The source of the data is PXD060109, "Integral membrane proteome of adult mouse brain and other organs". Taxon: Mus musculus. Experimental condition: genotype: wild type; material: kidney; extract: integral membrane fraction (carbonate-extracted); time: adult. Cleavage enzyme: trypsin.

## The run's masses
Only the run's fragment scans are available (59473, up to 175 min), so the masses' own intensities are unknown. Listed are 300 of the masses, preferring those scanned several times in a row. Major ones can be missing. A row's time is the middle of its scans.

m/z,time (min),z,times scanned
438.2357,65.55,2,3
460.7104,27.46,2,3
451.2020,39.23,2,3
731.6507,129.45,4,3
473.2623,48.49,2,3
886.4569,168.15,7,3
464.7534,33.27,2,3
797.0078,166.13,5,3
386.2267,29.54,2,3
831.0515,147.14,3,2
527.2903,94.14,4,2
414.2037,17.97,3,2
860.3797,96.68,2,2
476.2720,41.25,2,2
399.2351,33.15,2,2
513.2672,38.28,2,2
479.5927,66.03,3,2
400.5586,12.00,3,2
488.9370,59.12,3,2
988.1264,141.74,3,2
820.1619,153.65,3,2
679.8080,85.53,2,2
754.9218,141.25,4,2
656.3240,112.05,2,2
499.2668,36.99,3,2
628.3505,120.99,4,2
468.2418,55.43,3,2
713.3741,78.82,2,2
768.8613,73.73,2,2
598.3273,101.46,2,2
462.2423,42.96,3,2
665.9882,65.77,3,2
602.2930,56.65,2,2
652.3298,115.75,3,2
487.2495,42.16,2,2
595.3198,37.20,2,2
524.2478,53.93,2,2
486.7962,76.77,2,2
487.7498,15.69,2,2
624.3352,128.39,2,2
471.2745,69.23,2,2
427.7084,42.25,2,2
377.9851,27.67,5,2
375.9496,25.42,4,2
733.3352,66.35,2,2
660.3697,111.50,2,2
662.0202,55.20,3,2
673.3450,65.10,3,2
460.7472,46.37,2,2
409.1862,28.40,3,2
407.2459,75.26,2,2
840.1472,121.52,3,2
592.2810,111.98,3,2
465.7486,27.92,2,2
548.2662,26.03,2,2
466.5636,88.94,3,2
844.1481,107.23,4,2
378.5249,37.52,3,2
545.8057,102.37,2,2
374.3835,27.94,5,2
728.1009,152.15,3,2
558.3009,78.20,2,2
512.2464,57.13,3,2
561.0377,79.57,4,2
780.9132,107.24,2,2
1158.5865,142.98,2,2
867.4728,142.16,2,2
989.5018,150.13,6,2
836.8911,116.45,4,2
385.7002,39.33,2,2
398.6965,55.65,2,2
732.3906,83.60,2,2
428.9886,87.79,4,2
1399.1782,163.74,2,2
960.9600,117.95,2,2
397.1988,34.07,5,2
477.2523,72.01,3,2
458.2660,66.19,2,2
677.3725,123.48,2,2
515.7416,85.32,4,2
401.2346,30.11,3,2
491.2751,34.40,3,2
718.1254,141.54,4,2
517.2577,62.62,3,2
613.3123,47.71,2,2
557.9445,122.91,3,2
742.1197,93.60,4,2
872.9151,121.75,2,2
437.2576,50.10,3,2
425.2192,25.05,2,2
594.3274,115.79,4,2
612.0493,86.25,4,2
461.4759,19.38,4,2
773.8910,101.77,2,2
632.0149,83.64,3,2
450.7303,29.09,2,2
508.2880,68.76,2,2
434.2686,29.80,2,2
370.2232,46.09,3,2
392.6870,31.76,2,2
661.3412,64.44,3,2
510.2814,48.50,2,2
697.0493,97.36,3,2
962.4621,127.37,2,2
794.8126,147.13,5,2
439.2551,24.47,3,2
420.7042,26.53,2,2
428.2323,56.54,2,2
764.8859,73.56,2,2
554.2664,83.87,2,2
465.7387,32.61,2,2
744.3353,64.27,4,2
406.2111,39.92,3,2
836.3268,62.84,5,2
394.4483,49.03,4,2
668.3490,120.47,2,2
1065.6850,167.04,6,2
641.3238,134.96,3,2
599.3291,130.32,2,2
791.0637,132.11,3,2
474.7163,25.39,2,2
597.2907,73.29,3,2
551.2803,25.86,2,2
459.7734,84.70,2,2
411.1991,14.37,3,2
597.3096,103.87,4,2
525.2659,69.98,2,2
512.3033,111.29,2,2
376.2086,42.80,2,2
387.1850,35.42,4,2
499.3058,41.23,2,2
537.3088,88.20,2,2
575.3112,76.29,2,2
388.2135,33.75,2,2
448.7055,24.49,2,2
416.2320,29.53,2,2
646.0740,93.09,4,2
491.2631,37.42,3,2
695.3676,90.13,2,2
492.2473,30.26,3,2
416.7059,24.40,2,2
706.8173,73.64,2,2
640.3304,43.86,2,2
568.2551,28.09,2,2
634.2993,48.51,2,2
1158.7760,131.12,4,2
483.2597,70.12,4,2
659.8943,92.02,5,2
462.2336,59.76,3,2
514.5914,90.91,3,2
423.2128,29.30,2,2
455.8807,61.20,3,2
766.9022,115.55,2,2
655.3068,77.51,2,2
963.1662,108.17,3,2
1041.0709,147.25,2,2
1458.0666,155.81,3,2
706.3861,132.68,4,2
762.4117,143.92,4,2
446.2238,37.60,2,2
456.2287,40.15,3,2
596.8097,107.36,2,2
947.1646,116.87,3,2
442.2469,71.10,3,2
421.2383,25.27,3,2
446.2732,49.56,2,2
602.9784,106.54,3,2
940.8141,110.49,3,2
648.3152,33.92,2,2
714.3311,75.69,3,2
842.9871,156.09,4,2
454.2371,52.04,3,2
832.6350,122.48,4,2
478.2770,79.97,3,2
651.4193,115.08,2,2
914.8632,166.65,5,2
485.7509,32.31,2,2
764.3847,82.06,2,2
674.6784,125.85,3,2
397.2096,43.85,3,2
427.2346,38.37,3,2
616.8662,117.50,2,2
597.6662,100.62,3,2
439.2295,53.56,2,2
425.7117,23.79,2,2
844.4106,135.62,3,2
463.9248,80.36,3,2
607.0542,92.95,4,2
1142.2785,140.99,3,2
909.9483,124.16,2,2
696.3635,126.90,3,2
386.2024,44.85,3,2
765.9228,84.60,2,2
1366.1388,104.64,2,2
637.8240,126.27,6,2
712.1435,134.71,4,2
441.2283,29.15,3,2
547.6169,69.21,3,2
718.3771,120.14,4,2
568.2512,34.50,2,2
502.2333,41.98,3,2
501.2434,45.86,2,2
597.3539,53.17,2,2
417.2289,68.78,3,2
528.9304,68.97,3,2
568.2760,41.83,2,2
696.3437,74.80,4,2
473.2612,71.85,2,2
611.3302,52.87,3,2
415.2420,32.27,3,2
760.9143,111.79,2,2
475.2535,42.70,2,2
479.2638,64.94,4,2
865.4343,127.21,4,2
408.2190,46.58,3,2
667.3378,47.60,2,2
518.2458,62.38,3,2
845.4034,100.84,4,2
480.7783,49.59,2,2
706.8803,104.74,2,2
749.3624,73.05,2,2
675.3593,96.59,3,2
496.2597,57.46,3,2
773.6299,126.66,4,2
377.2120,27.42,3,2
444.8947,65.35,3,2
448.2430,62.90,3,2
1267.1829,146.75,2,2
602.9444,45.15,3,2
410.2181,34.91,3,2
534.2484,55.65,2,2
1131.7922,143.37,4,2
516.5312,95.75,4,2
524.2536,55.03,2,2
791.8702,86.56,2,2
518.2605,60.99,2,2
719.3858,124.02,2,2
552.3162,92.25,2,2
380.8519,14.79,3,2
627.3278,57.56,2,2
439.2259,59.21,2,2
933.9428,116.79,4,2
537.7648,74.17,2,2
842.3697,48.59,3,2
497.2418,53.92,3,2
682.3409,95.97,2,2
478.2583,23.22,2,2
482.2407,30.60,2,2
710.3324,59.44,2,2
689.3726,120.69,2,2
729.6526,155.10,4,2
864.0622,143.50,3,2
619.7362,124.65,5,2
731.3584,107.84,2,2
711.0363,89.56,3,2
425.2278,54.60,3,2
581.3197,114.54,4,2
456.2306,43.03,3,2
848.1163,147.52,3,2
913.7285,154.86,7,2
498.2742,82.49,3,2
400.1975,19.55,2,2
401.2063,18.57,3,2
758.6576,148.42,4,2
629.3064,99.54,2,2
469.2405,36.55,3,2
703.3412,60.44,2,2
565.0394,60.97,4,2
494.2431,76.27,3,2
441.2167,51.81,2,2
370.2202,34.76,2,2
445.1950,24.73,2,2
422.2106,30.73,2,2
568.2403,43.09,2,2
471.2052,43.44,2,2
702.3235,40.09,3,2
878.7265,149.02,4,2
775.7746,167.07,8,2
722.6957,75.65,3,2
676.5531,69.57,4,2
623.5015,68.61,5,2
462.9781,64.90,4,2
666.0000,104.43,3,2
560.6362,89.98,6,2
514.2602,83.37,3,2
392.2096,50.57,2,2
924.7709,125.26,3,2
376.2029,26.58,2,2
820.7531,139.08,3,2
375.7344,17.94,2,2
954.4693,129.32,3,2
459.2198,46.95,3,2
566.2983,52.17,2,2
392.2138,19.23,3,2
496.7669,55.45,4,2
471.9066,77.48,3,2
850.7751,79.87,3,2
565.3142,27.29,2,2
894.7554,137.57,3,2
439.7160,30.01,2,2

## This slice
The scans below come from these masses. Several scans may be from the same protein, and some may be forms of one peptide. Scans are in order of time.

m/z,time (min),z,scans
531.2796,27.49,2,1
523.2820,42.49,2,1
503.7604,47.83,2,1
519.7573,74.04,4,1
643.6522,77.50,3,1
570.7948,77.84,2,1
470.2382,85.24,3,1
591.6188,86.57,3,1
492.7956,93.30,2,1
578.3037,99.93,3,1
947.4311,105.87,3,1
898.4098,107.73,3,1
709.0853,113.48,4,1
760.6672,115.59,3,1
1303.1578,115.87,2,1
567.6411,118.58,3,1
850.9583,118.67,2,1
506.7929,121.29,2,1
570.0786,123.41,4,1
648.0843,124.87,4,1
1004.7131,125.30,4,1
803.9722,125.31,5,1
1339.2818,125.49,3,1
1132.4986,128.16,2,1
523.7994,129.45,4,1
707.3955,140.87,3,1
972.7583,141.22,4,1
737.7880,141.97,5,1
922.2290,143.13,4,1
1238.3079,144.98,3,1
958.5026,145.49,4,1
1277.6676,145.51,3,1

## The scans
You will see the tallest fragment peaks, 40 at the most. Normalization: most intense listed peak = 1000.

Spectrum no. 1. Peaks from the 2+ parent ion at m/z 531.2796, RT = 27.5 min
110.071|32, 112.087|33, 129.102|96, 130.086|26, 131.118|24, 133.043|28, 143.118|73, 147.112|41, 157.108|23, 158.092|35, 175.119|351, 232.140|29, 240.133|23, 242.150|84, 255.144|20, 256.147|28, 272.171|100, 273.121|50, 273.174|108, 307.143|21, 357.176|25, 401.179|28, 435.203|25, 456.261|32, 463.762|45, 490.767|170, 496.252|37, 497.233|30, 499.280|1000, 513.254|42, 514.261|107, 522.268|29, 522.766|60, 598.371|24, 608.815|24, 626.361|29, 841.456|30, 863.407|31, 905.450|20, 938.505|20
Leading candidate: RLLNEM[+15.9949]NR (90%)
Assignments:
imm R-NH3 112.087
y1-H2O 157.108
y1-NH3 158.092
y1 175.119
prec-CH4SO²⁺ 499.280
prec-H2O²⁺ 522.268
prec-NH3²⁺ 522.766
a5 598.371
b5 626.361
y7-CH4SO 841.456
y7 905.450

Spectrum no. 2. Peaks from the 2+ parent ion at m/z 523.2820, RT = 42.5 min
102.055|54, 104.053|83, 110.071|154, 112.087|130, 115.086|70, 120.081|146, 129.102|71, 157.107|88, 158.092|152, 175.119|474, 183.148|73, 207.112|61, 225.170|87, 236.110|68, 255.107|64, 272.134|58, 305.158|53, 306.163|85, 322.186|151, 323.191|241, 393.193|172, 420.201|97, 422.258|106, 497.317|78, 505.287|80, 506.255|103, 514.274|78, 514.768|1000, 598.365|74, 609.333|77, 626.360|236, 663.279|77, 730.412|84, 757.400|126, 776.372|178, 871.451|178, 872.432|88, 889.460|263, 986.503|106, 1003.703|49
Compared with scan 1, this peptide measures about 16.00 Da lighter. The peaks in common include scan 1's b5 and y1. Shifted by that mass: that scan's y7 to 889.460.
Leading candidate: RLLNEMNR (99%)
Assignments:
imm E 102.055
imm M 104.053
imm R-NH3 112.087
y1-H2O 157.107
y1-NH3 158.092
y1 175.119
y2-NH3 272.134
y3 420.201
b4 497.317
prec-H2O²⁺ 514.274
prec-NH3²⁺ 514.768
a5 598.365
b5-NH3 609.333
b5 626.360
y5 663.279
b6 757.400
y6 776.372
b7 871.451
y7-NH3 872.432
y7 889.460

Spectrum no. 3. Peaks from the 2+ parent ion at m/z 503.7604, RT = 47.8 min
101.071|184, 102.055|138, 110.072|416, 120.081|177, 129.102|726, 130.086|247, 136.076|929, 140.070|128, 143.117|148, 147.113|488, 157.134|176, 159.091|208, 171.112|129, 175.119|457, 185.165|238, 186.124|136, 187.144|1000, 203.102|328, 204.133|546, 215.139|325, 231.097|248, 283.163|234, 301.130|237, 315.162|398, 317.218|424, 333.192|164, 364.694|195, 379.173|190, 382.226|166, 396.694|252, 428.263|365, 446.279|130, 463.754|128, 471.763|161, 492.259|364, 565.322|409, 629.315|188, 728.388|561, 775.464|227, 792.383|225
Leading candidate: TLYHLGM[+15.9949]R (99%)
Assignments:
imm H 110.072
imm Y 136.076
y1 175.119
a2 187.144
b2 215.139
y5-CH4SO²⁺ 283.163
y5²⁺ 315.162
y6-CH4SO²⁺ 364.694
y3 379.173
y6²⁺ 396.694
y4-CH4SO 428.263
prec-CH4SO²⁺ 471.763
y4 492.259
y5-CH4SO 565.322
y5 629.315
y6 792.383

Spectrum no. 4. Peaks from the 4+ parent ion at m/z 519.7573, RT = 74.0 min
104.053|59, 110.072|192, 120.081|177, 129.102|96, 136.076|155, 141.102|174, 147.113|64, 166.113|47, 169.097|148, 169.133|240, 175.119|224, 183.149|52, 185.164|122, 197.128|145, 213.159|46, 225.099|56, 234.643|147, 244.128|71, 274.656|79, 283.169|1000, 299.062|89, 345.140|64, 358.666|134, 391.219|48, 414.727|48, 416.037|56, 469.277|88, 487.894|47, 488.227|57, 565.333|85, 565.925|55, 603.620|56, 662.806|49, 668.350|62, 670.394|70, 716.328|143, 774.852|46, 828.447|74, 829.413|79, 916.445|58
Leading candidate: APVIFSHSSAYSLC[+47.9847]PHRR (90%)
Assignments:
imm H 110.072
imm F 120.081
imm Y 136.076
a2 141.102
y2²⁺ 166.113
b2 169.097
int PV-CO 169.133
y1 175.119
int VI-CO 185.164
int PV 197.128
int VI 213.159
int SH 225.099
y3²⁺ 234.643
y4-NH3²⁺ 274.656
y4²⁺ 283.169
y5²⁺ 358.666
int PHR 391.219
y12³⁺ 487.894
y12³⁺ M+1 488.227
y4 565.333
y14³⁺ 565.925
y15³⁺ 603.620
y11²⁺ 662.806
y5 716.328
y13²⁺ 774.852
y6 829.413
y7 916.445

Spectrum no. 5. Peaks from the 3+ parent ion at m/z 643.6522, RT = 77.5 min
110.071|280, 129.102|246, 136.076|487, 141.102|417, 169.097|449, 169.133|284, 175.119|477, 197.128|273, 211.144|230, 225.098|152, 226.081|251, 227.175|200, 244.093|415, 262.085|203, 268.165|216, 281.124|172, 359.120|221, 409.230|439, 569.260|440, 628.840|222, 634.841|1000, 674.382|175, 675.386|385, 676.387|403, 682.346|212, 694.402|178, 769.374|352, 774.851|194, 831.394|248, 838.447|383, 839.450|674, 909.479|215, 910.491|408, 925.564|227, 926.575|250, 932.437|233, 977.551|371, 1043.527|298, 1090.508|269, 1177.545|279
Compared with scan 4, the neutral mass is about 147.07 Da lighter. The peaks in common include scan 4's b2 and y1. Shifted by that mass: scan 4's y5 to 569.260 (y4 here), y6 to 682.346 (y5 here), y7 to 769.374 (y6 here).
Leading candidate: APVIFSHSSAYSLC[+57.0215]PHR (99%)
Assignments:
imm H 110.071
imm Y 136.076
a2 141.102
b2 169.097
int PV-CO 169.133
y1 175.119
int PV 197.128
int SH 225.098
b3 268.165
y3 409.230
y4 569.260
y5 682.346
y6 769.374
y13²⁺ 774.851
y14²⁺ 831.394
y7 932.437
y9 1090.508
y10 1177.545

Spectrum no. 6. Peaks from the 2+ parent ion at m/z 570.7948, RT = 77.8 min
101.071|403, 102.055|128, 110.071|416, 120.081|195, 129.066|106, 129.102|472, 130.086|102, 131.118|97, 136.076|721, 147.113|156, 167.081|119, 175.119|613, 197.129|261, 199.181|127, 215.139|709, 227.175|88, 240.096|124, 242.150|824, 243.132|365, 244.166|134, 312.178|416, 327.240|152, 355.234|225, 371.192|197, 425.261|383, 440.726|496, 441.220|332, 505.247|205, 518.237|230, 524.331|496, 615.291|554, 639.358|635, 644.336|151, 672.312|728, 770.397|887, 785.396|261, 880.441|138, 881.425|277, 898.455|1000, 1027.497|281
Leading candidate: LEQMDVIHR (99%)
Assignments:
imm Q 101.071
imm E 102.055
imm H 110.071
y1 175.119
a2 215.139
b2 243.132
y2 312.178
b3 371.192
y3 425.261
y7-H2O²⁺ 440.726
y7-NH3²⁺ 441.220
y8-H2O²⁺ 505.247
y4 524.331
y5 639.358
y6 770.397
y7-H2O 880.441
y7-NH3 881.425
y7 898.455
y8 1027.497

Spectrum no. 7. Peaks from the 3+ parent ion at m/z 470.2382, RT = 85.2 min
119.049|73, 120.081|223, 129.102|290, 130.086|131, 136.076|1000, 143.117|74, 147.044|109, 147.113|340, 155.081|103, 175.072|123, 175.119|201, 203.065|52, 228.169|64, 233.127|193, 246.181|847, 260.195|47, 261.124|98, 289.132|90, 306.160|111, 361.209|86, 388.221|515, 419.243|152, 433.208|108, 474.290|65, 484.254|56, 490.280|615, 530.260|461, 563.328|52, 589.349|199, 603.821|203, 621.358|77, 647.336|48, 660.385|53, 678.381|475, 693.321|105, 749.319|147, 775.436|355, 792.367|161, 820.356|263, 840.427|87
Leading candidate: DSFRDQAVAIMR (99%)
Assignments:
imm F 120.081
a2 175.072
y1 175.119
b2 203.065
y2-NH3 289.132
y2 306.160
y3 419.243
y4 490.280
y5 589.349
y10²⁺ 603.821
y11²⁺ 647.336
y6 660.385
b6 749.319
a7 792.367
b7 820.356

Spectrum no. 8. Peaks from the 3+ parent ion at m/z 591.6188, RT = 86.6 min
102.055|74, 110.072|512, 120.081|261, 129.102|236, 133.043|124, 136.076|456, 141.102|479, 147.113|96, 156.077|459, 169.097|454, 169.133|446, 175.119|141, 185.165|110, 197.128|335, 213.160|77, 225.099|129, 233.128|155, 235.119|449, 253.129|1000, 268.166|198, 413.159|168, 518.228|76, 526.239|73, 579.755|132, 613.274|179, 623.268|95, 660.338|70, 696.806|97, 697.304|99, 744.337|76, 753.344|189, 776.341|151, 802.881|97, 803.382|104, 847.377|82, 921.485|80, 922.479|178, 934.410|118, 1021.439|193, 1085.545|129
Compared with scan 5, this peptide measures about 156.10 Da lighter. The peaks in common include that scan's b2 and b3. Moved by the same mass: scan 5's y3 to 253.129 (y2 here), y4 to 413.159 (y3 here), y5 to 526.239 (y4 here), y6 to 613.274 (y5 here), y7 to 776.341 (y6 here).
Leading candidate: APVIFSHSSAYSLC[+57.0215]PH (99%)
Assignments:
imm H 110.072
imm F 120.081
imm C(cam) 133.043
imm Y 136.076
a2 141.102
y1 156.077
b2 169.097
int PV-CO 169.133
int VI-CO 185.165
int PV 197.128
int VI 213.160
int SH 225.099
y2-H2O 235.119
y2 253.129
b3 268.166
y3 413.159
y4 526.239
y10²⁺ 579.755
y5 613.274
y11²⁺ 623.268
y12²⁺ 696.806
y12²⁺ M+1 697.304
y13-H2O²⁺ 744.337
y13²⁺ 753.344
y6 776.341
y14²⁺ 802.881
y14²⁺ M+1 803.382
y7 847.377
y8 934.410
y9 1021.439

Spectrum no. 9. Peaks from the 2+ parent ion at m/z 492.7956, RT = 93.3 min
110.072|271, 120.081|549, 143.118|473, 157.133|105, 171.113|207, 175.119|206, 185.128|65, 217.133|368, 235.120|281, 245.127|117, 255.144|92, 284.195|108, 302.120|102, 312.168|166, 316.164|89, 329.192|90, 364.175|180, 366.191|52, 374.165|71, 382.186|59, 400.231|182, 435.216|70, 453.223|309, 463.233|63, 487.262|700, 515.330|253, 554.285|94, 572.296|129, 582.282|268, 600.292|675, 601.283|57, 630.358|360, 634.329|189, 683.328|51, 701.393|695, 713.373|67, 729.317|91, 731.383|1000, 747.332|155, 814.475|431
Leading candidate: GLLADNLIR (99%)
Assignments:
a2 143.118
b2 171.113
y1 175.119
b3 284.195
y4 515.330
y5 630.358
y6 701.393
y7 814.475
Apparently also in the isolation window: HPFAFM[+15.9949]PFSAGPR, 3+, precursor 493.24. Ions: b2 235.120, y3 329.192, b3 382.186, y4 400.231, b4 453.223, y5 487.262, b5 600.292, y6 634.329, y7 731.383, b6 747.332

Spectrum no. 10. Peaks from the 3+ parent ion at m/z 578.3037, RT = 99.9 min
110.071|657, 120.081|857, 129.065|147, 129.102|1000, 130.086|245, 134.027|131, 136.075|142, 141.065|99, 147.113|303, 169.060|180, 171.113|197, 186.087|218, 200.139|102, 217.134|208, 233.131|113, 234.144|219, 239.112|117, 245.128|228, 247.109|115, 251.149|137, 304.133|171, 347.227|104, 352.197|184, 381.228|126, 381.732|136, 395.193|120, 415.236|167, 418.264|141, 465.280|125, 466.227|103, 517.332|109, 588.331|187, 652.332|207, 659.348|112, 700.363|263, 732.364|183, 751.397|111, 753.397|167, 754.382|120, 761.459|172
Leading candidate: LGVM[+15.9949]IDLSHVSVATM[+15.9949]K (90%)
Assignments:
imm H 110.071
y1-H2O 129.102
y1-NH3 130.086
y1 147.113
b2 171.113
int GVM[+15.9949] 304.133
y3 395.193
y6-CH4SO 588.331
y6 652.332
y13-CH4SO²⁺ 700.363
y13²⁺ 732.364
y7 751.397
Apparently also in the isolation window: GQLHHNTGEETRLEMDKFPFVALSK, 5+, precursor 577.69. Ions: b2 186.087, y2 234.144, y3 347.227, y4 418.264, y5 517.332, y7 761.459

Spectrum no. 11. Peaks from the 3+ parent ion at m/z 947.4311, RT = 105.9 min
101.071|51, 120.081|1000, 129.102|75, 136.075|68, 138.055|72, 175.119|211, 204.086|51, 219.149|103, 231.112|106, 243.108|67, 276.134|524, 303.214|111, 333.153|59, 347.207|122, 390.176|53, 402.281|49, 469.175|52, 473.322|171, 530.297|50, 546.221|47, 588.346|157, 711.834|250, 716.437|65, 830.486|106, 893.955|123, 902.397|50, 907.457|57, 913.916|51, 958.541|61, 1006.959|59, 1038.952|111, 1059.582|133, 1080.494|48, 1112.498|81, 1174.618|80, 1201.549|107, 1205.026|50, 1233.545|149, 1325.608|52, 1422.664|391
Leading candidate: AGFVGGQFWSAYM[+15.9949]PC[+47.9847]DTQNKDAVKR (80%); AGFVGGQFW[+15.9949]SAYMPC[+47.9847]DTQNKDAVKR (10%)
The site of the modification is ambiguous.
Assignments (top candidate):
a2 101.071
imm F 120.081
imm Y 136.075
y1 175.119
int QN 243.108
b3 276.134
y2 303.214
int GQF 333.153
int GGQF 390.176
y3 402.281
int SAYM[+15.9949] 469.175
y4 473.322
y9²⁺ 530.297
y5 588.346
y12²⁺ 711.834
y6 716.437
y7 830.486
y15²⁺ 902.397
y8 958.541
y17-CH4SO²⁺ 1006.959
y17²⁺ 1038.952
y9 1059.582
y18-CH4SO²⁺ 1080.494
y18²⁺ 1112.498
y10 1174.618
y21-CH4SO²⁺ 1201.549
y20²⁺ 1205.026
y21²⁺ 1233.545
y11 1325.608
y12 1422.664

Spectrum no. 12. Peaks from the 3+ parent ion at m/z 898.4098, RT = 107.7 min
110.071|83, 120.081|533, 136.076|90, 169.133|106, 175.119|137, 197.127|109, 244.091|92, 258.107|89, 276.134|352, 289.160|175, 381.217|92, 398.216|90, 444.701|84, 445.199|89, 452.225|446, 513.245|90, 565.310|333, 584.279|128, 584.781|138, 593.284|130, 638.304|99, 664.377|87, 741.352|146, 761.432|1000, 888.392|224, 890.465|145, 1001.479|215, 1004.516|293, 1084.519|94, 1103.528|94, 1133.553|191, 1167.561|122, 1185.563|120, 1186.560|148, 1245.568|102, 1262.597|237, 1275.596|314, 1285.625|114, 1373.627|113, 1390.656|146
Leading candidate: AGFVGGQFWSAYM[+15.9949]PC[+57.0215]DTQNKDAVK (60%)
Assignments:
imm F 120.081
imm Y 136.076
b3 276.134
y11²⁺ 638.304
y9-NH3 1001.479
y11 1275.596
Apparently also in the isolation window: IFHDLDM[+15.9949]LTTVQEENEPVIYNR, 3+, precursor 898.10. Ions: y1 175.119, y2 289.160, b3 398.216, y3 452.225, b4 513.245, y4 565.310, y5 664.377, b6 741.352, y6 761.432, b7 888.392, y8 1004.516, y9 1133.553, y10 1262.597, y11 1390.656

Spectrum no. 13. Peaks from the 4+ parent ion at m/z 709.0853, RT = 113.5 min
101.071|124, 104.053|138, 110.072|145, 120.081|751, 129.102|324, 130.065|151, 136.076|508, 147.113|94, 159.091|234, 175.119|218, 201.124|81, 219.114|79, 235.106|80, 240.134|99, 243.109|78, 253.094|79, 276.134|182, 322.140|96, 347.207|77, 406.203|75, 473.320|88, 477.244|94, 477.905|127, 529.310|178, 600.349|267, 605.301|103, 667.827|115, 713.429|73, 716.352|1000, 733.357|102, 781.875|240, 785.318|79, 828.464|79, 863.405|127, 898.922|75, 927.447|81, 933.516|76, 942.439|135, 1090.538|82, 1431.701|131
Leading candidate: AGFVGGQFWSAYMPC[+57.0215]DTQNKDAVKR (90%)
Assignments:
a2 101.071
imm M 104.053
imm F 120.081
imm Y 136.076
imm W 159.091
y1 175.119
int AY 235.106
int QN 243.109
b3 276.134
int SAY 322.140
y4 473.320
y12³⁺ 477.905
y11²⁺ 667.827
y12²⁺ 716.352
y13²⁺ 781.875
y14²⁺ 863.405
y15²⁺ 898.922
y16²⁺ 942.439
y12 1431.701

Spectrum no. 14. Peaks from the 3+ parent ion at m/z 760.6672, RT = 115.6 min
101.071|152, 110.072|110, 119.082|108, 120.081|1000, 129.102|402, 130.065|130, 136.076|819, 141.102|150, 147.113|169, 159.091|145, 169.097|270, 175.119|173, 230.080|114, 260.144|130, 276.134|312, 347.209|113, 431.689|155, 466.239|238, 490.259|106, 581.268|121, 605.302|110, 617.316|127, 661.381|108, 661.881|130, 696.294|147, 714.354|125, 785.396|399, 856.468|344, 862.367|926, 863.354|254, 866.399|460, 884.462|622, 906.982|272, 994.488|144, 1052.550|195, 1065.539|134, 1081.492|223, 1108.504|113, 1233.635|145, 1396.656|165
Leading candidate: AGFVGGQFWSAYM[+15.9949]PC[+57.0215]DTQNK (90%)
Assignments:
a2 101.071
imm F 120.081
y1-H2O 129.102
imm Y 136.076
y1 147.113
imm W 159.091
b3 276.134
y7²⁺ 431.689
y4 490.259
b7 617.316
y7 862.367
b11 1108.504

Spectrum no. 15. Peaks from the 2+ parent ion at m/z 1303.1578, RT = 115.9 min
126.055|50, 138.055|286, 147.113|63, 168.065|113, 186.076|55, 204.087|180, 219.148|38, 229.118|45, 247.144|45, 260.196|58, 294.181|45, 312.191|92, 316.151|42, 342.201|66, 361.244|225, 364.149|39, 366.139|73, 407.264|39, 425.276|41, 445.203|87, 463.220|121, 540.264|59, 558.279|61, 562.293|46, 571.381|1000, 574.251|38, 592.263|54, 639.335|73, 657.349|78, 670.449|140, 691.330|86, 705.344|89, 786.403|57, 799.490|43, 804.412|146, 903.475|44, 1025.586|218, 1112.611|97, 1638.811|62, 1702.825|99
Leading candidate: VFSEVELVSNNM[+15.9949]QSPEEVPITLK (99%)
Assignments:
y1 147.113
a2 219.148
int EV 229.118
b2 247.144
y2 260.196
int PIT-H2O 294.181
int PIT 312.191
int SEV 316.151
int VEL 342.201
y3 361.244
int FSE 364.149
int PITL 425.276
b4-H2O 445.203
b4 463.220
y5 571.381
y6 670.449
b6 691.330
b7-H2O 786.403
y7 799.490
b7 804.412
b8 903.475
y9 1025.586
y10 1112.611
y15 1702.825

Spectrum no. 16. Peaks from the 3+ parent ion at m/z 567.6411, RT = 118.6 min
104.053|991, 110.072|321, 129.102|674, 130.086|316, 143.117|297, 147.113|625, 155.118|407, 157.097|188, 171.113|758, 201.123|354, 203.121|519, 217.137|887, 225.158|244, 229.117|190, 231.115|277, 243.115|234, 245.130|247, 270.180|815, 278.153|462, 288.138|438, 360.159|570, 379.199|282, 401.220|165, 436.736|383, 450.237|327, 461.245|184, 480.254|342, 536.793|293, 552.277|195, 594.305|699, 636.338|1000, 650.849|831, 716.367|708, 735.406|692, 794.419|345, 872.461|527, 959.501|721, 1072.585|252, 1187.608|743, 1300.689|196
Relative to scan 10, the neutral mass is about 31.99 Da lighter. Shared peaks include scan 10's b2 and y1. Moved by the same mass, divided by the ion's charge: scan 10's y13²⁺ to 716.367.
Leading candidate: LGVMIDLSHVSVATMK (99%)
Assignments:
imm M 104.053
imm H 110.072
y1-H2O 129.102
y1-NH3 130.086
a2 143.117
y1 147.113
int GV 157.097
b2 171.113
int LS 201.123
int VM-CO 203.121
int MI-CO 217.137
int ID 229.117
int VM 231.115
int MI 245.130
b3 270.180
y2 278.153
int GVM 288.138
int MID 360.159
y3 379.199
b4 401.220
y8²⁺ 436.736
y4 450.237
y9²⁺ 480.254
y10²⁺ 536.793
y11²⁺ 594.305
y6 636.338
y12²⁺ 650.849
y13²⁺ 716.367
y7 735.406
y15²⁺ 794.419
y8 872.461
y9 959.501
y10 1072.585
y11 1187.608
y12 1300.689

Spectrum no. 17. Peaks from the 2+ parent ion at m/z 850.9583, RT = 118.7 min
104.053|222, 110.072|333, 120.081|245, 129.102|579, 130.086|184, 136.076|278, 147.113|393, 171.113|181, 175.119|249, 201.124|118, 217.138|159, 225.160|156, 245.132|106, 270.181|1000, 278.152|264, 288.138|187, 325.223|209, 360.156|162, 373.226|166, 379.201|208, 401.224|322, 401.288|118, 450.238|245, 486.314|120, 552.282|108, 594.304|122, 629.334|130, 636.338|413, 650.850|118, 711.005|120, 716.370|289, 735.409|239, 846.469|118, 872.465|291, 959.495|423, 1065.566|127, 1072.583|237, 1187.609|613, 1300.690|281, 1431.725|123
Same neutral mass as scan 16, at another charge and at about the same time. Recurring here: that scan's y8, y9, y10, y11, y11²⁺, y12, y12²⁺ and y13²⁺.
Leading candidate: LGVMIDLSHVSVATMK (99%)
Assignments:
imm M 104.053
imm H 110.072
y1-H2O 129.102
y1-NH3 130.086
y1 147.113
b2 171.113
int LS 201.124
int MI-CO 217.138
int MI 245.132
b3 270.181
y2 278.152
int GVM 288.138
int MID 360.156
a4 373.226
y3 379.201
b4 401.224
y4 450.238
y11²⁺ 594.304
b6 629.334
y6 636.338
y12²⁺ 650.850
y13²⁺ 716.370
y7 735.409
y8 872.465
y9 959.495
b10 1065.566
y10 1072.583
y11 1187.609
y12 1300.690
y13 1431.725

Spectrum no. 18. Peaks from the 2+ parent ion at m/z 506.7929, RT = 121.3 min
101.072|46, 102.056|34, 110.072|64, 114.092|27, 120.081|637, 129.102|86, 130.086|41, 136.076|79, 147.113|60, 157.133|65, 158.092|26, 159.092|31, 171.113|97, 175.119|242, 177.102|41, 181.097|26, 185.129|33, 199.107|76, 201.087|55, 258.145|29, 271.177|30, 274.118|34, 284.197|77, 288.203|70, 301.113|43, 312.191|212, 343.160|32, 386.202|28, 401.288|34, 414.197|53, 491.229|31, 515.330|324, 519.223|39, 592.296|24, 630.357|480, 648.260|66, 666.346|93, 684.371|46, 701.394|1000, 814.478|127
Relative to scan 9, this peptide measures about 27.99 Da heavier. The peaks in common include that scan's y1, y4, y5, y6 and y7. Moved by the same mass: scan 9's b2 to 199.107, b3 to 312.191.
Leading candidate: [+27.9949]-GLLADNLIR (85%)
Assignments:
int LA-CO 157.133
y1-NH3 158.092
a2 171.113
y1 175.119
b2-H2O 181.097
int LA 185.129
b2 199.107
y2-NH3 271.177
a3 284.197
y2 288.203
int ADN 301.113
b3 312.191
int DNL 343.160
y3 401.288
int LADN 414.197
y4 515.330
y5 630.357
y6-NH3 684.371
y6 701.394
y7 814.478

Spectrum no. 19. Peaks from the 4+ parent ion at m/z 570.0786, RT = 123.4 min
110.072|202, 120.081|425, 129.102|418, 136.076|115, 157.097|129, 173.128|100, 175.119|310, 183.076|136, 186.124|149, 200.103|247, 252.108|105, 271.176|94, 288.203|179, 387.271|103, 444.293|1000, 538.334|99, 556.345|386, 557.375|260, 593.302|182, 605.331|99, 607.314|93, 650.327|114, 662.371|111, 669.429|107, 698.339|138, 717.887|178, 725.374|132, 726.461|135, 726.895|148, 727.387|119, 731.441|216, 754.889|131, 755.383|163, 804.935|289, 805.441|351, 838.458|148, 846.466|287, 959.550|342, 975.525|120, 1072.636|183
Leading candidate: GKVASLIGVEGGHLIDSSLGVLR (99%)
Assignments:
imm H 110.072
int GV-CO 129.102
int GV 157.097
y1 175.119
b2 186.124
int GGH 252.108
y2-NH3 271.176
y2 288.203
y3 387.271
y4 444.293
b6-H2O 538.334
b6 556.345
y5 557.375
y13²⁺ 662.371
b7 669.429
y14-H2O²⁺ 717.887
y14²⁺ 726.895
y7 731.441
y16²⁺ 804.935
y16²⁺ M+1 805.441
y8 846.466
y9 959.550
y10 1072.636

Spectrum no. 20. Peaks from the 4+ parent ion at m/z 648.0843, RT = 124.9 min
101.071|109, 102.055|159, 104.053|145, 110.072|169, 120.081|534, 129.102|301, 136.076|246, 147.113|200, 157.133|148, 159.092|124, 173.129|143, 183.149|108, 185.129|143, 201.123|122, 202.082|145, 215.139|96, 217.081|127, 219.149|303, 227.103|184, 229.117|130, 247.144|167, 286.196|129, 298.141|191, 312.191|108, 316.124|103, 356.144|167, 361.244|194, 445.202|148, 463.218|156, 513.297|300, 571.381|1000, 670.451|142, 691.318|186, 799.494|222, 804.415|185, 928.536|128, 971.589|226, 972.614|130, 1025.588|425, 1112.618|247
Compared with scan 15, the neutral mass is about 15.99 Da lighter. Recurring here: scan 15's b7, y1, y3, y5, y6, y7, y9 and y10.
Leading candidate: VFSEVELVSNNMQSPEEVPITLK (99%)
Assignments:
imm Q 101.071
imm E 102.055
imm M 104.053
imm F 120.081
y1-H2O 129.102
y1 147.113
int EV-CO 201.123
int SN 202.082
int IT 215.139
int SE 217.081
a2 219.149
int PE 227.103
int EV 229.117
b2 247.144
y5²⁺ 286.196
int PIT 312.191
int SNN 316.124
int PEE 356.144
y3 361.244
b4 463.218
y9²⁺ 513.297
y5 571.381
y6 670.451
y7 799.494
b7 804.415
y8 928.536
y9 1025.588
y10 1112.618

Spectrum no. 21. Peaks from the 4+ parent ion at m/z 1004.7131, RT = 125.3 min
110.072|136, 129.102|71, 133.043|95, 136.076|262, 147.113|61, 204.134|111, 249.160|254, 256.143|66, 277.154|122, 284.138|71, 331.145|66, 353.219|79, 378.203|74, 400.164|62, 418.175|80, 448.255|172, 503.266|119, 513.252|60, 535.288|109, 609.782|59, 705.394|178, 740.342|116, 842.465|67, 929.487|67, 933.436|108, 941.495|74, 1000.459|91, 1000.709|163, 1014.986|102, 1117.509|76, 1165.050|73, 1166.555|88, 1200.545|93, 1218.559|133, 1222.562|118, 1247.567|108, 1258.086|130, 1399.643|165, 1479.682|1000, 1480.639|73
Leading candidate: YLTLTHNC[+57.0215]NTPWADNWLVDRGDDEAESHGLSPFGK (90%)
Assignments:
imm H 110.072
y1-H2O 129.102
imm C(cam) 133.043
imm Y 136.076
y1 147.113
y2 204.134
a2 249.160
int PW-CO 256.143
b2 277.154
int PW 284.138
b3 378.203
y4 448.255
y5 535.288
b10²⁺ 609.782
y7 705.394
y9 929.487
y25³⁺ 933.436
prec-NH3⁴⁺ 1000.459
prec-NH3⁴⁺ M+1 1000.709
y19²⁺ 1014.986
b9 1117.509
y21²⁺ 1165.050
b10-H2O 1200.545
b10 1218.559
y22²⁺ 1222.562
y23²⁺ 1258.086
y25²⁺ 1399.643
Apparently also in the isolation window: GLC[+57.0215]SLPSETTMMADIVER, 2+, precursor 1005.47. Ions: b3 331.145, b4 418.175, y10 1166.555, y13 1479.682

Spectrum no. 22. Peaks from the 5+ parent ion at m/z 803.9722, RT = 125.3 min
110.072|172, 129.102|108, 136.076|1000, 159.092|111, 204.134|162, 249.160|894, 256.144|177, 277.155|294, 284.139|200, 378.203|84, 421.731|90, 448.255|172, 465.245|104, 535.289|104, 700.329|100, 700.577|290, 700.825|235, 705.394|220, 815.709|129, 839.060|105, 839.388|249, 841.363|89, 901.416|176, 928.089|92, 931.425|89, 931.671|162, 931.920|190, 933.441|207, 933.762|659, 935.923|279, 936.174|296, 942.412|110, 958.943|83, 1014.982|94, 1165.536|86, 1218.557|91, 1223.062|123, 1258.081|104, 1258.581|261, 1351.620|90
The same neutral mass as scan 21, at another charge and at about the same time. The peaks in common include that scan's b10, y2, y4, y5, y7, y19²⁺, y23²⁺ and y25³⁺.
Leading candidate: YLTLTHNC[+57.0215]NTPWADNWLVDRGDDEAESHGLSPFGK (90%)
Assignments:
imm H 110.072
y1-H2O 129.102
imm Y 136.076
imm W 159.092
y2 204.134
a2 249.160
int PW-CO 256.144
b2 277.155
int PW 284.139
b3 378.203
y8²⁺ 421.731
y4 448.255
y9²⁺ 465.245
y5 535.289
y7 705.394
y23³⁺ 839.060
y23³⁺ M+1 839.388
y25³⁺ 933.441
y19²⁺ 1014.982
b10 1218.557
y23²⁺ 1258.081
y23²⁺ M+1 1258.581

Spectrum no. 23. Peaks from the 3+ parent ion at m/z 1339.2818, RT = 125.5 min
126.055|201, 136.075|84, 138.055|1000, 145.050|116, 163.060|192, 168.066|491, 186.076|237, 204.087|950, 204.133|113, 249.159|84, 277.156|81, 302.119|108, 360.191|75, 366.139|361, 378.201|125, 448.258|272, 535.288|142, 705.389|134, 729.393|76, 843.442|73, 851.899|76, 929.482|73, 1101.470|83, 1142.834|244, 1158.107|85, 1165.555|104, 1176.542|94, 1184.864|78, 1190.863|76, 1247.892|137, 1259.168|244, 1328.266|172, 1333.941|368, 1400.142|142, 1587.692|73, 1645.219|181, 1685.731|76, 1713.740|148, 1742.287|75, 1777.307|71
Same neutral mass as scan 21, in a different charge state and at about the same time. Recurring here: scan 21's b2, b3, y2, y4, y5, y7 and y9.
Leading candidate: YLTLTHNC[+57.0215]NTPWADNWLVDRGDDEAESHGLSPFGK (90%)
Assignments:
imm Y 136.075
y2 204.133
a2 249.159
b2 277.156
b3-H2O 360.191
b3 378.201
y4 448.258
y5 535.288
y7 705.389
b6 729.393
b7 843.442
y9 929.482
b27²⁺ 1587.692

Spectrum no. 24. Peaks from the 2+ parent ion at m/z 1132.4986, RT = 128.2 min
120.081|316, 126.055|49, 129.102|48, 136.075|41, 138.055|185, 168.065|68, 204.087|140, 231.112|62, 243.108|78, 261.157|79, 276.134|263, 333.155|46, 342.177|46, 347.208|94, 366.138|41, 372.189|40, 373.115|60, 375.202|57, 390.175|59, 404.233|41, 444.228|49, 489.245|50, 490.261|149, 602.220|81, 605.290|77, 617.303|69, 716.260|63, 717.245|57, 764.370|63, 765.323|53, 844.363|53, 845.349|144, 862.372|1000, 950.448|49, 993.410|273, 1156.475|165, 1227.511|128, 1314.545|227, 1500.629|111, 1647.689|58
Relative to scan 14, this peptide measures about 16.00 Da lighter. Shared peaks include scan 14's b3, b7, y4 and y7.
Leading candidate: AGFVGGQFWSAYMPC[+57.0215]DTQNK (99%)
Assignments:
imm F 120.081
y1-H2O 129.102
imm Y 136.075
int QN 243.108
y2 261.157
b3 276.134
int GQF 333.155
int VGGQ 342.177
a4 347.208
y3-NH3 372.189
int PC[+57.0215]D 373.115
b4 375.202
int GGQF 390.175
b6 489.245
y4 490.261
int PC[+57.0215]DTQ 602.220
y5 605.290
b7 617.303
b8 764.370
y6 765.323
y7-H2O 844.363
y7-NH3 845.349
y7 862.372
b9 950.448
y8 993.410
y9 1156.475
y10 1227.511
y11 1314.545
y12 1500.629
y13 1647.689

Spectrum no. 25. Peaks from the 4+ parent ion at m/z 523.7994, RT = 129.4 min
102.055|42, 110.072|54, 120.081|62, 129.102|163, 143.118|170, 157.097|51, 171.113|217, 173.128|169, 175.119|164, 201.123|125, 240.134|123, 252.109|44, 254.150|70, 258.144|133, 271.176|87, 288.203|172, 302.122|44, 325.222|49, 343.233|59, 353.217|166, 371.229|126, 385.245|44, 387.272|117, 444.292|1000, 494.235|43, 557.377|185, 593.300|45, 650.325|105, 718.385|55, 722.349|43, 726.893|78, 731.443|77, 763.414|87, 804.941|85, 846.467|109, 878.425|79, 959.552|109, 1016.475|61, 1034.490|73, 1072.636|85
Compared with scan 19, this peptide measures about 185.12 Da lighter. Recurring here: that scan's y4, y5, y7, y8, y9, y10, y14²⁺ and y16²⁺. Shifted by that mass: scan 19's b6 to 371.229 (b4 here).
Leading candidate: VASLIGVEGGHLIDSSLGVLR (99%)
Assignments:
imm E 102.055
imm H 110.072
int GV-CO 129.102
a2 143.118
int GV 157.097
b2 171.113
int SL-CO 173.128
y1 175.119
int SL 201.123
b3-H2O 240.134
int GGH 252.109
b3 258.144
y2-NH3 271.176
y2 288.203
a4 343.233
b4-H2O 353.217
b4 371.229
int ASLI 385.245
y3 387.272
y4 444.292
y5 557.377
y14-NH3²⁺ 718.385
y14²⁺ 726.893
y7 731.443
y16²⁺ 804.941
y8 846.467
y9 959.552
y10 1072.636

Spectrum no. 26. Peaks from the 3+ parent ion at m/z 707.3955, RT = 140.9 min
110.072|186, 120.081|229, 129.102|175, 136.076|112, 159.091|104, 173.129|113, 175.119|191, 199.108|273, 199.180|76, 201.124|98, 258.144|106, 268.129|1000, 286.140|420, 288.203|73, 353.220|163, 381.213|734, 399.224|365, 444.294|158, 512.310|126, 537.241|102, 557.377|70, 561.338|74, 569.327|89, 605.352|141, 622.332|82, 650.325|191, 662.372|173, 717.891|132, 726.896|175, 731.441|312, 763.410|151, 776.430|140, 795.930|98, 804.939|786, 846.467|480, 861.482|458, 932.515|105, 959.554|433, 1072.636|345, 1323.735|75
Compared with scan 25, the neutral mass is about 28.00 Da heavier. Recurring here: that scan's y4, y5, y7, y8, y9, y10, y14²⁺ and y16²⁺. Shifted by that mass: scan 25's b2 to 199.108, b3 to 286.140, b4 to 399.224.
Leading candidate: [+27.9949]-VASLIGVEGGHLIDSSLGVLR (90%)
Assignments:
imm H 110.072
int SL-CO 173.129
y1 175.119
b2 199.108
int SL 201.124
a3 258.144
b3-H2O 268.129
b3 286.140
y2 288.203
b4-H2O 381.213
b4 399.224
y4 444.294
b5 512.310
y5 557.377
b6 569.327
y11²⁺ 605.352
y13²⁺ 662.372
y14-H2O²⁺ 717.891
y14²⁺ 726.896
y7 731.441
y15²⁺ 776.430
y16-H2O²⁺ 795.930
y16²⁺ 804.939
y8 846.467
y17²⁺ 861.482
y9 959.554
y10 1072.636
y13 1323.735

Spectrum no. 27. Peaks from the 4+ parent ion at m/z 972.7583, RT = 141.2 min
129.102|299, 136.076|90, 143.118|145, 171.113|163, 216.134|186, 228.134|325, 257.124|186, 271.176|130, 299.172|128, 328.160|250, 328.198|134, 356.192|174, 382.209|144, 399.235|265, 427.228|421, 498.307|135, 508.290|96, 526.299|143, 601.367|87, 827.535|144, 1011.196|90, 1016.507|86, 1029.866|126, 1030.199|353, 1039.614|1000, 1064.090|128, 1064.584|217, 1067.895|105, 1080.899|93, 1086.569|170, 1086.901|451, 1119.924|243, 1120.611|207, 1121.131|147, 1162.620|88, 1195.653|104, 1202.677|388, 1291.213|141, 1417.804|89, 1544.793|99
Leading candidate: no confident match

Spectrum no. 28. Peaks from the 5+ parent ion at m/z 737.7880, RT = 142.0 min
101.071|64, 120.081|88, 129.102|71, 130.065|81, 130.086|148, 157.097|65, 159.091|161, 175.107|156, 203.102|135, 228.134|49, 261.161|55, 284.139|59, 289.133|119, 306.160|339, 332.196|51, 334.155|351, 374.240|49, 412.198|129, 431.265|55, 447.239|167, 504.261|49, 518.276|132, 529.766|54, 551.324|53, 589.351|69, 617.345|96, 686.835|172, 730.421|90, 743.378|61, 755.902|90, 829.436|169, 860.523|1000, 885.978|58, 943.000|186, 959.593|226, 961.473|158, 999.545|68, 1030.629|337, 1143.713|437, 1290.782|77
Leading candidate: TTPVIDGHNDLPWQLLNLFNNQLLRPDADLNK (90%)
Assignments:
imm Q 101.071
imm F 120.081
y1-H2O 129.102
y1-NH3 130.086
imm W 159.091
a2 175.107
b2 203.102
y3 374.240
int PWQ 412.198
y13²⁺ 755.902
y14²⁺ 829.436
y15²⁺ 885.978
y16²⁺ 943.000
y17²⁺ 999.545

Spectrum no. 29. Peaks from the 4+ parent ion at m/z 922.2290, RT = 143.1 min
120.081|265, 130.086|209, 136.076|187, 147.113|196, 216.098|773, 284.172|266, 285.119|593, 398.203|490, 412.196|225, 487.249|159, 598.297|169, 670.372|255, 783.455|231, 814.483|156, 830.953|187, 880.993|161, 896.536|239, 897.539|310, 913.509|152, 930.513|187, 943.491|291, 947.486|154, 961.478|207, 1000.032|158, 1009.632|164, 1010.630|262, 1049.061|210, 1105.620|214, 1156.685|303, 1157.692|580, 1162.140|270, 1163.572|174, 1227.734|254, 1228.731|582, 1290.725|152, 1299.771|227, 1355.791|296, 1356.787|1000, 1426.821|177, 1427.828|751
Leading candidate: TTPVIDGHNDLPWQLLNLFNNQLLRPDADLN[+0.9840]K (20%); TTPVIDGHNDLPWQLLN[+0.9840]LFNNQLLRPDADLNK (10%); TTPVIDGHNDLPWQLLNLFNN[+0.9840]QLLRPDADLNK (10%); TTPVIDGHNDLPWQLLNLFN[+0.9840]NQLLRPDADLNK (10%)
The site of the modification is ambiguous.
Assignments (top candidate):
imm F 120.081
y1-NH3 130.086
y1 147.113
y16²⁺ 943.491
y17²⁺ 1000.032
b11 1163.572

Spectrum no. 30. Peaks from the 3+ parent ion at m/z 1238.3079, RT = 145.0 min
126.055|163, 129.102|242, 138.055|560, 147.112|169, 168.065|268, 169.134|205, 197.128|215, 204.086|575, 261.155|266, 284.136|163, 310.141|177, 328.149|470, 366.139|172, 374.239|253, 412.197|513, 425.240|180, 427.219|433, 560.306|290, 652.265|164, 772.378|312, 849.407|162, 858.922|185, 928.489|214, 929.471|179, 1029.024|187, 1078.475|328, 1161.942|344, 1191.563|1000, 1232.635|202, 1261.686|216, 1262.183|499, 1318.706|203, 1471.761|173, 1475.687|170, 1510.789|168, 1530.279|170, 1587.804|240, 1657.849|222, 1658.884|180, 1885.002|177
Leading candidate: [+27.9949]-TTPVIDGHNDLPWQLLNLFNNQLLRPDADLNK (40%)
Assignments:
y1-H2O 129.102
y1 147.112
int PV-CO 169.134
int PV 197.128
y2 261.155
int PW 284.136
b3-H2O 310.141
b3 328.149
y3 374.239
int PWQ 412.197
int PVID 425.240
b4 427.219
y5 560.306
y7 772.378
b8 849.407
y8 928.489
b10 1078.475
b11 1191.563
prec-NH3³⁺ 1232.635
y21²⁺ 1261.686
y21²⁺ M+1 1262.183
y13 1510.789
y14 1657.849
y16 1885.002

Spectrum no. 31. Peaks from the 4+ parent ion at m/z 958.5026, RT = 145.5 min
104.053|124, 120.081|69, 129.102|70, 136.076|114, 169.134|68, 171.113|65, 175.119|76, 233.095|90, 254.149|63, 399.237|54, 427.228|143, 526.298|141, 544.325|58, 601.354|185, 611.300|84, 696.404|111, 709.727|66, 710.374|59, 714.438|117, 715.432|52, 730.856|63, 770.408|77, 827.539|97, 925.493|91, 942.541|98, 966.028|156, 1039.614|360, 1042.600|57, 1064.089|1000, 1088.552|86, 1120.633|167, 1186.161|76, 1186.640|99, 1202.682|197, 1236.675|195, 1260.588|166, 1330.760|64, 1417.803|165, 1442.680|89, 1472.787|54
Leading candidate: VAGAGAVGLGGDYDGVTMLPVGLEDVSKYPDLIAELLR (90%)
Assignments:
imm M 104.053
imm Y 136.076
b2 171.113
y1 175.119
int TM 233.095
int PVG 254.149
a6 399.237
b6 427.228
b7 526.298
int PVGLED 611.300
b9 696.404
y19³⁺ 709.727
y7 827.539
y17²⁺ 966.028
y9 1039.614
y19²⁺ 1064.089
y20²⁺ 1120.633
y21²⁺ 1186.161
y10 1202.682
y22²⁺ 1236.675
b15 1260.588
y12 1417.803
b17-H2O 1442.680

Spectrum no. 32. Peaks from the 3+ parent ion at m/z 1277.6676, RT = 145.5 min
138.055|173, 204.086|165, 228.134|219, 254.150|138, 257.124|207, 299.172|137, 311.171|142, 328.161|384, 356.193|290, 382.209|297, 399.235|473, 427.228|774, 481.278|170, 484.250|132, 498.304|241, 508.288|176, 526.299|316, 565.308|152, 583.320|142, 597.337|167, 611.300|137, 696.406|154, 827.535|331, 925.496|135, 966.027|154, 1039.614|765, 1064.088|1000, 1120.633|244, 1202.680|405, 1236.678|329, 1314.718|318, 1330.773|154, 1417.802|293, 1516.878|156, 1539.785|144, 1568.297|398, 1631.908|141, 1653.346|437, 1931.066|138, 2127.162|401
The same neutral mass as scan 31, in a different charge state and at about the same time. Shared peaks include scan 31's y7, y9, y10, y12, y17²⁺, y19²⁺, y20²⁺ and y22²⁺.
Leading candidate: VAGAGAVGLGGDYDGVTMLPVGLEDVSKYPDLIAELLR (99%)
Assignments:
b3 228.134
int PVG 254.150
int AGAG 257.124
b4 299.172
b5 356.193
a6 399.235
b6 427.228
a7 498.304
b7-H2O 508.288
b7 526.299
b8-H2O 565.308
b8 583.320
int PVGLED 611.300
b9 696.406
y7 827.535
y17²⁺ 966.027
y9 1039.614
y19²⁺ 1064.088
y20²⁺ 1120.633
y10 1202.680
y22²⁺ 1236.678
y24²⁺ 1314.718
y11 1330.773
y12 1417.802
y13 1516.878
y28²⁺ 1539.785
y29²⁺ 1568.297
y14 1631.908
y31²⁺ 1653.346
y17 1931.066
y19 2127.162

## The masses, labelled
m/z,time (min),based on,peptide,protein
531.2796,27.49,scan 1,RLLNEM[+15.9949]NR,Dpep1
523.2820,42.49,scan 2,RLLNEMNR,Dpep1
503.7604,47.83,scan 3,TLYHLGM[+15.9949]R,Dpep1
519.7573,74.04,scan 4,APVIFSHSSAYSLC[+47.9847]PHRR,Dpep1
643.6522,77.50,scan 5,APVIFSHSSAYSLC[+57.0215]PHR,Dpep1
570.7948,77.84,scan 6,LEQMDVIHR,Dpep1
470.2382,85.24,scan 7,DSFRDQAVAIMR,Dpep1
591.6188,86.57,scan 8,APVIFSHSSAYSLC[+57.0215]PH,Dpep1
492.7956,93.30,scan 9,GLLADNLIR,Dpep1
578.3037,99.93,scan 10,LGVM[+15.9949]IDLSHVSVATM[+15.9949]K,Dpep1
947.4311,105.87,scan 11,AGFVGGQFWSAYM[+15.9949]PC[+47.9847]DTQNKDAVKR (site uncertain),Dpep1
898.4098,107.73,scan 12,AGFVGGQFWSAYM[+15.9949]PC[+57.0215]DTQNKDAVK (uncertain),"Dpep1, if the peptide is right"
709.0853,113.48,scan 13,AGFVGGQFWSAYMPC[+57.0215]DTQNKDAVKR,Dpep1
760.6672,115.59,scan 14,AGFVGGQFWSAYM[+15.9949]PC[+57.0215]DTQNK,Dpep1
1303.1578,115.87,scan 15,VFSEVELVSNNM[+15.9949]QSPEEVPITLK,Dpep1
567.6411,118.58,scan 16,LGVMIDLSHVSVATMK,Dpep1
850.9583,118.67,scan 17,LGVMIDLSHVSVATMK,Dpep1
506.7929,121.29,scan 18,[+27.9949]-GLLADNLIR,Dpep1
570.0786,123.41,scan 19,GKVASLIGVEGGHLIDSSLGVLR,Dpep1
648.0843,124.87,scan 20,VFSEVELVSNNMQSPEEVPITLK,Dpep1
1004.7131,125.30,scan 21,YLTLTHNC[+57.0215]NTPWADNWLVDRGDDEAESHGLSPFGK,Dpep1
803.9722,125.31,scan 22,YLTLTHNC[+57.0215]NTPWADNWLVDRGDDEAESHGLSPFGK,Dpep1
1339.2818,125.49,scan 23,YLTLTHNC[+57.0215]NTPWADNWLVDRGDDEAESHGLSPFGK,Dpep1
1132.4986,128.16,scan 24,AGFVGGQFWSAYMPC[+57.0215]DTQNK,Dpep1
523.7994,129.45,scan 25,VASLIGVEGGHLIDSSLGVLR,Dpep1
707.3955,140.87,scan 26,[+27.9949]-VASLIGVEGGHLIDSSLGVLR,Dpep1
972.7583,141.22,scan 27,unassigned,-
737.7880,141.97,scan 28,TTPVIDGHNDLPWQLLNLFNNQLLRPDADLNK,Dpep1
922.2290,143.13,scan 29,TTPVIDGHNDLPWQLLNLFNNQLLRPDADLN[+0.9840]K (only a guess),"Dpep1, if the peptide is right"
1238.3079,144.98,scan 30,[+27.9949]-TTPVIDGHNDLPWQLLNLFNNQLLRPDADLNK (only a guess),"Dpep1, if the peptide is right"
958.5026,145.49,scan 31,VAGAGAVGLGGDYDGVTMLPVGLEDVSKYPDLIAELLR,Dpep1
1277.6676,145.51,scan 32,VAGAGAVGLGGDYDGVTMLPVGLEDVSKYPDLIAELLR,Dpep1

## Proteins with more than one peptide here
- Scans 1, 2, 3, 4, 5, 6, 7, 8, 9, 10, 11, 13, 14, 15, 16, 17, 18, 19, 20, 21, 22, 23, 24, 25, 26, 28, 31 and 32: 17 peptides of Dipeptidase 1 (Dpep1, P31428). These scans cover residues 17-60, 73-97, 99-107, 132-221, 229-246, 293-330 and 340-371 of its 410 residues. Scans 12, 29 and 30 may belong here too.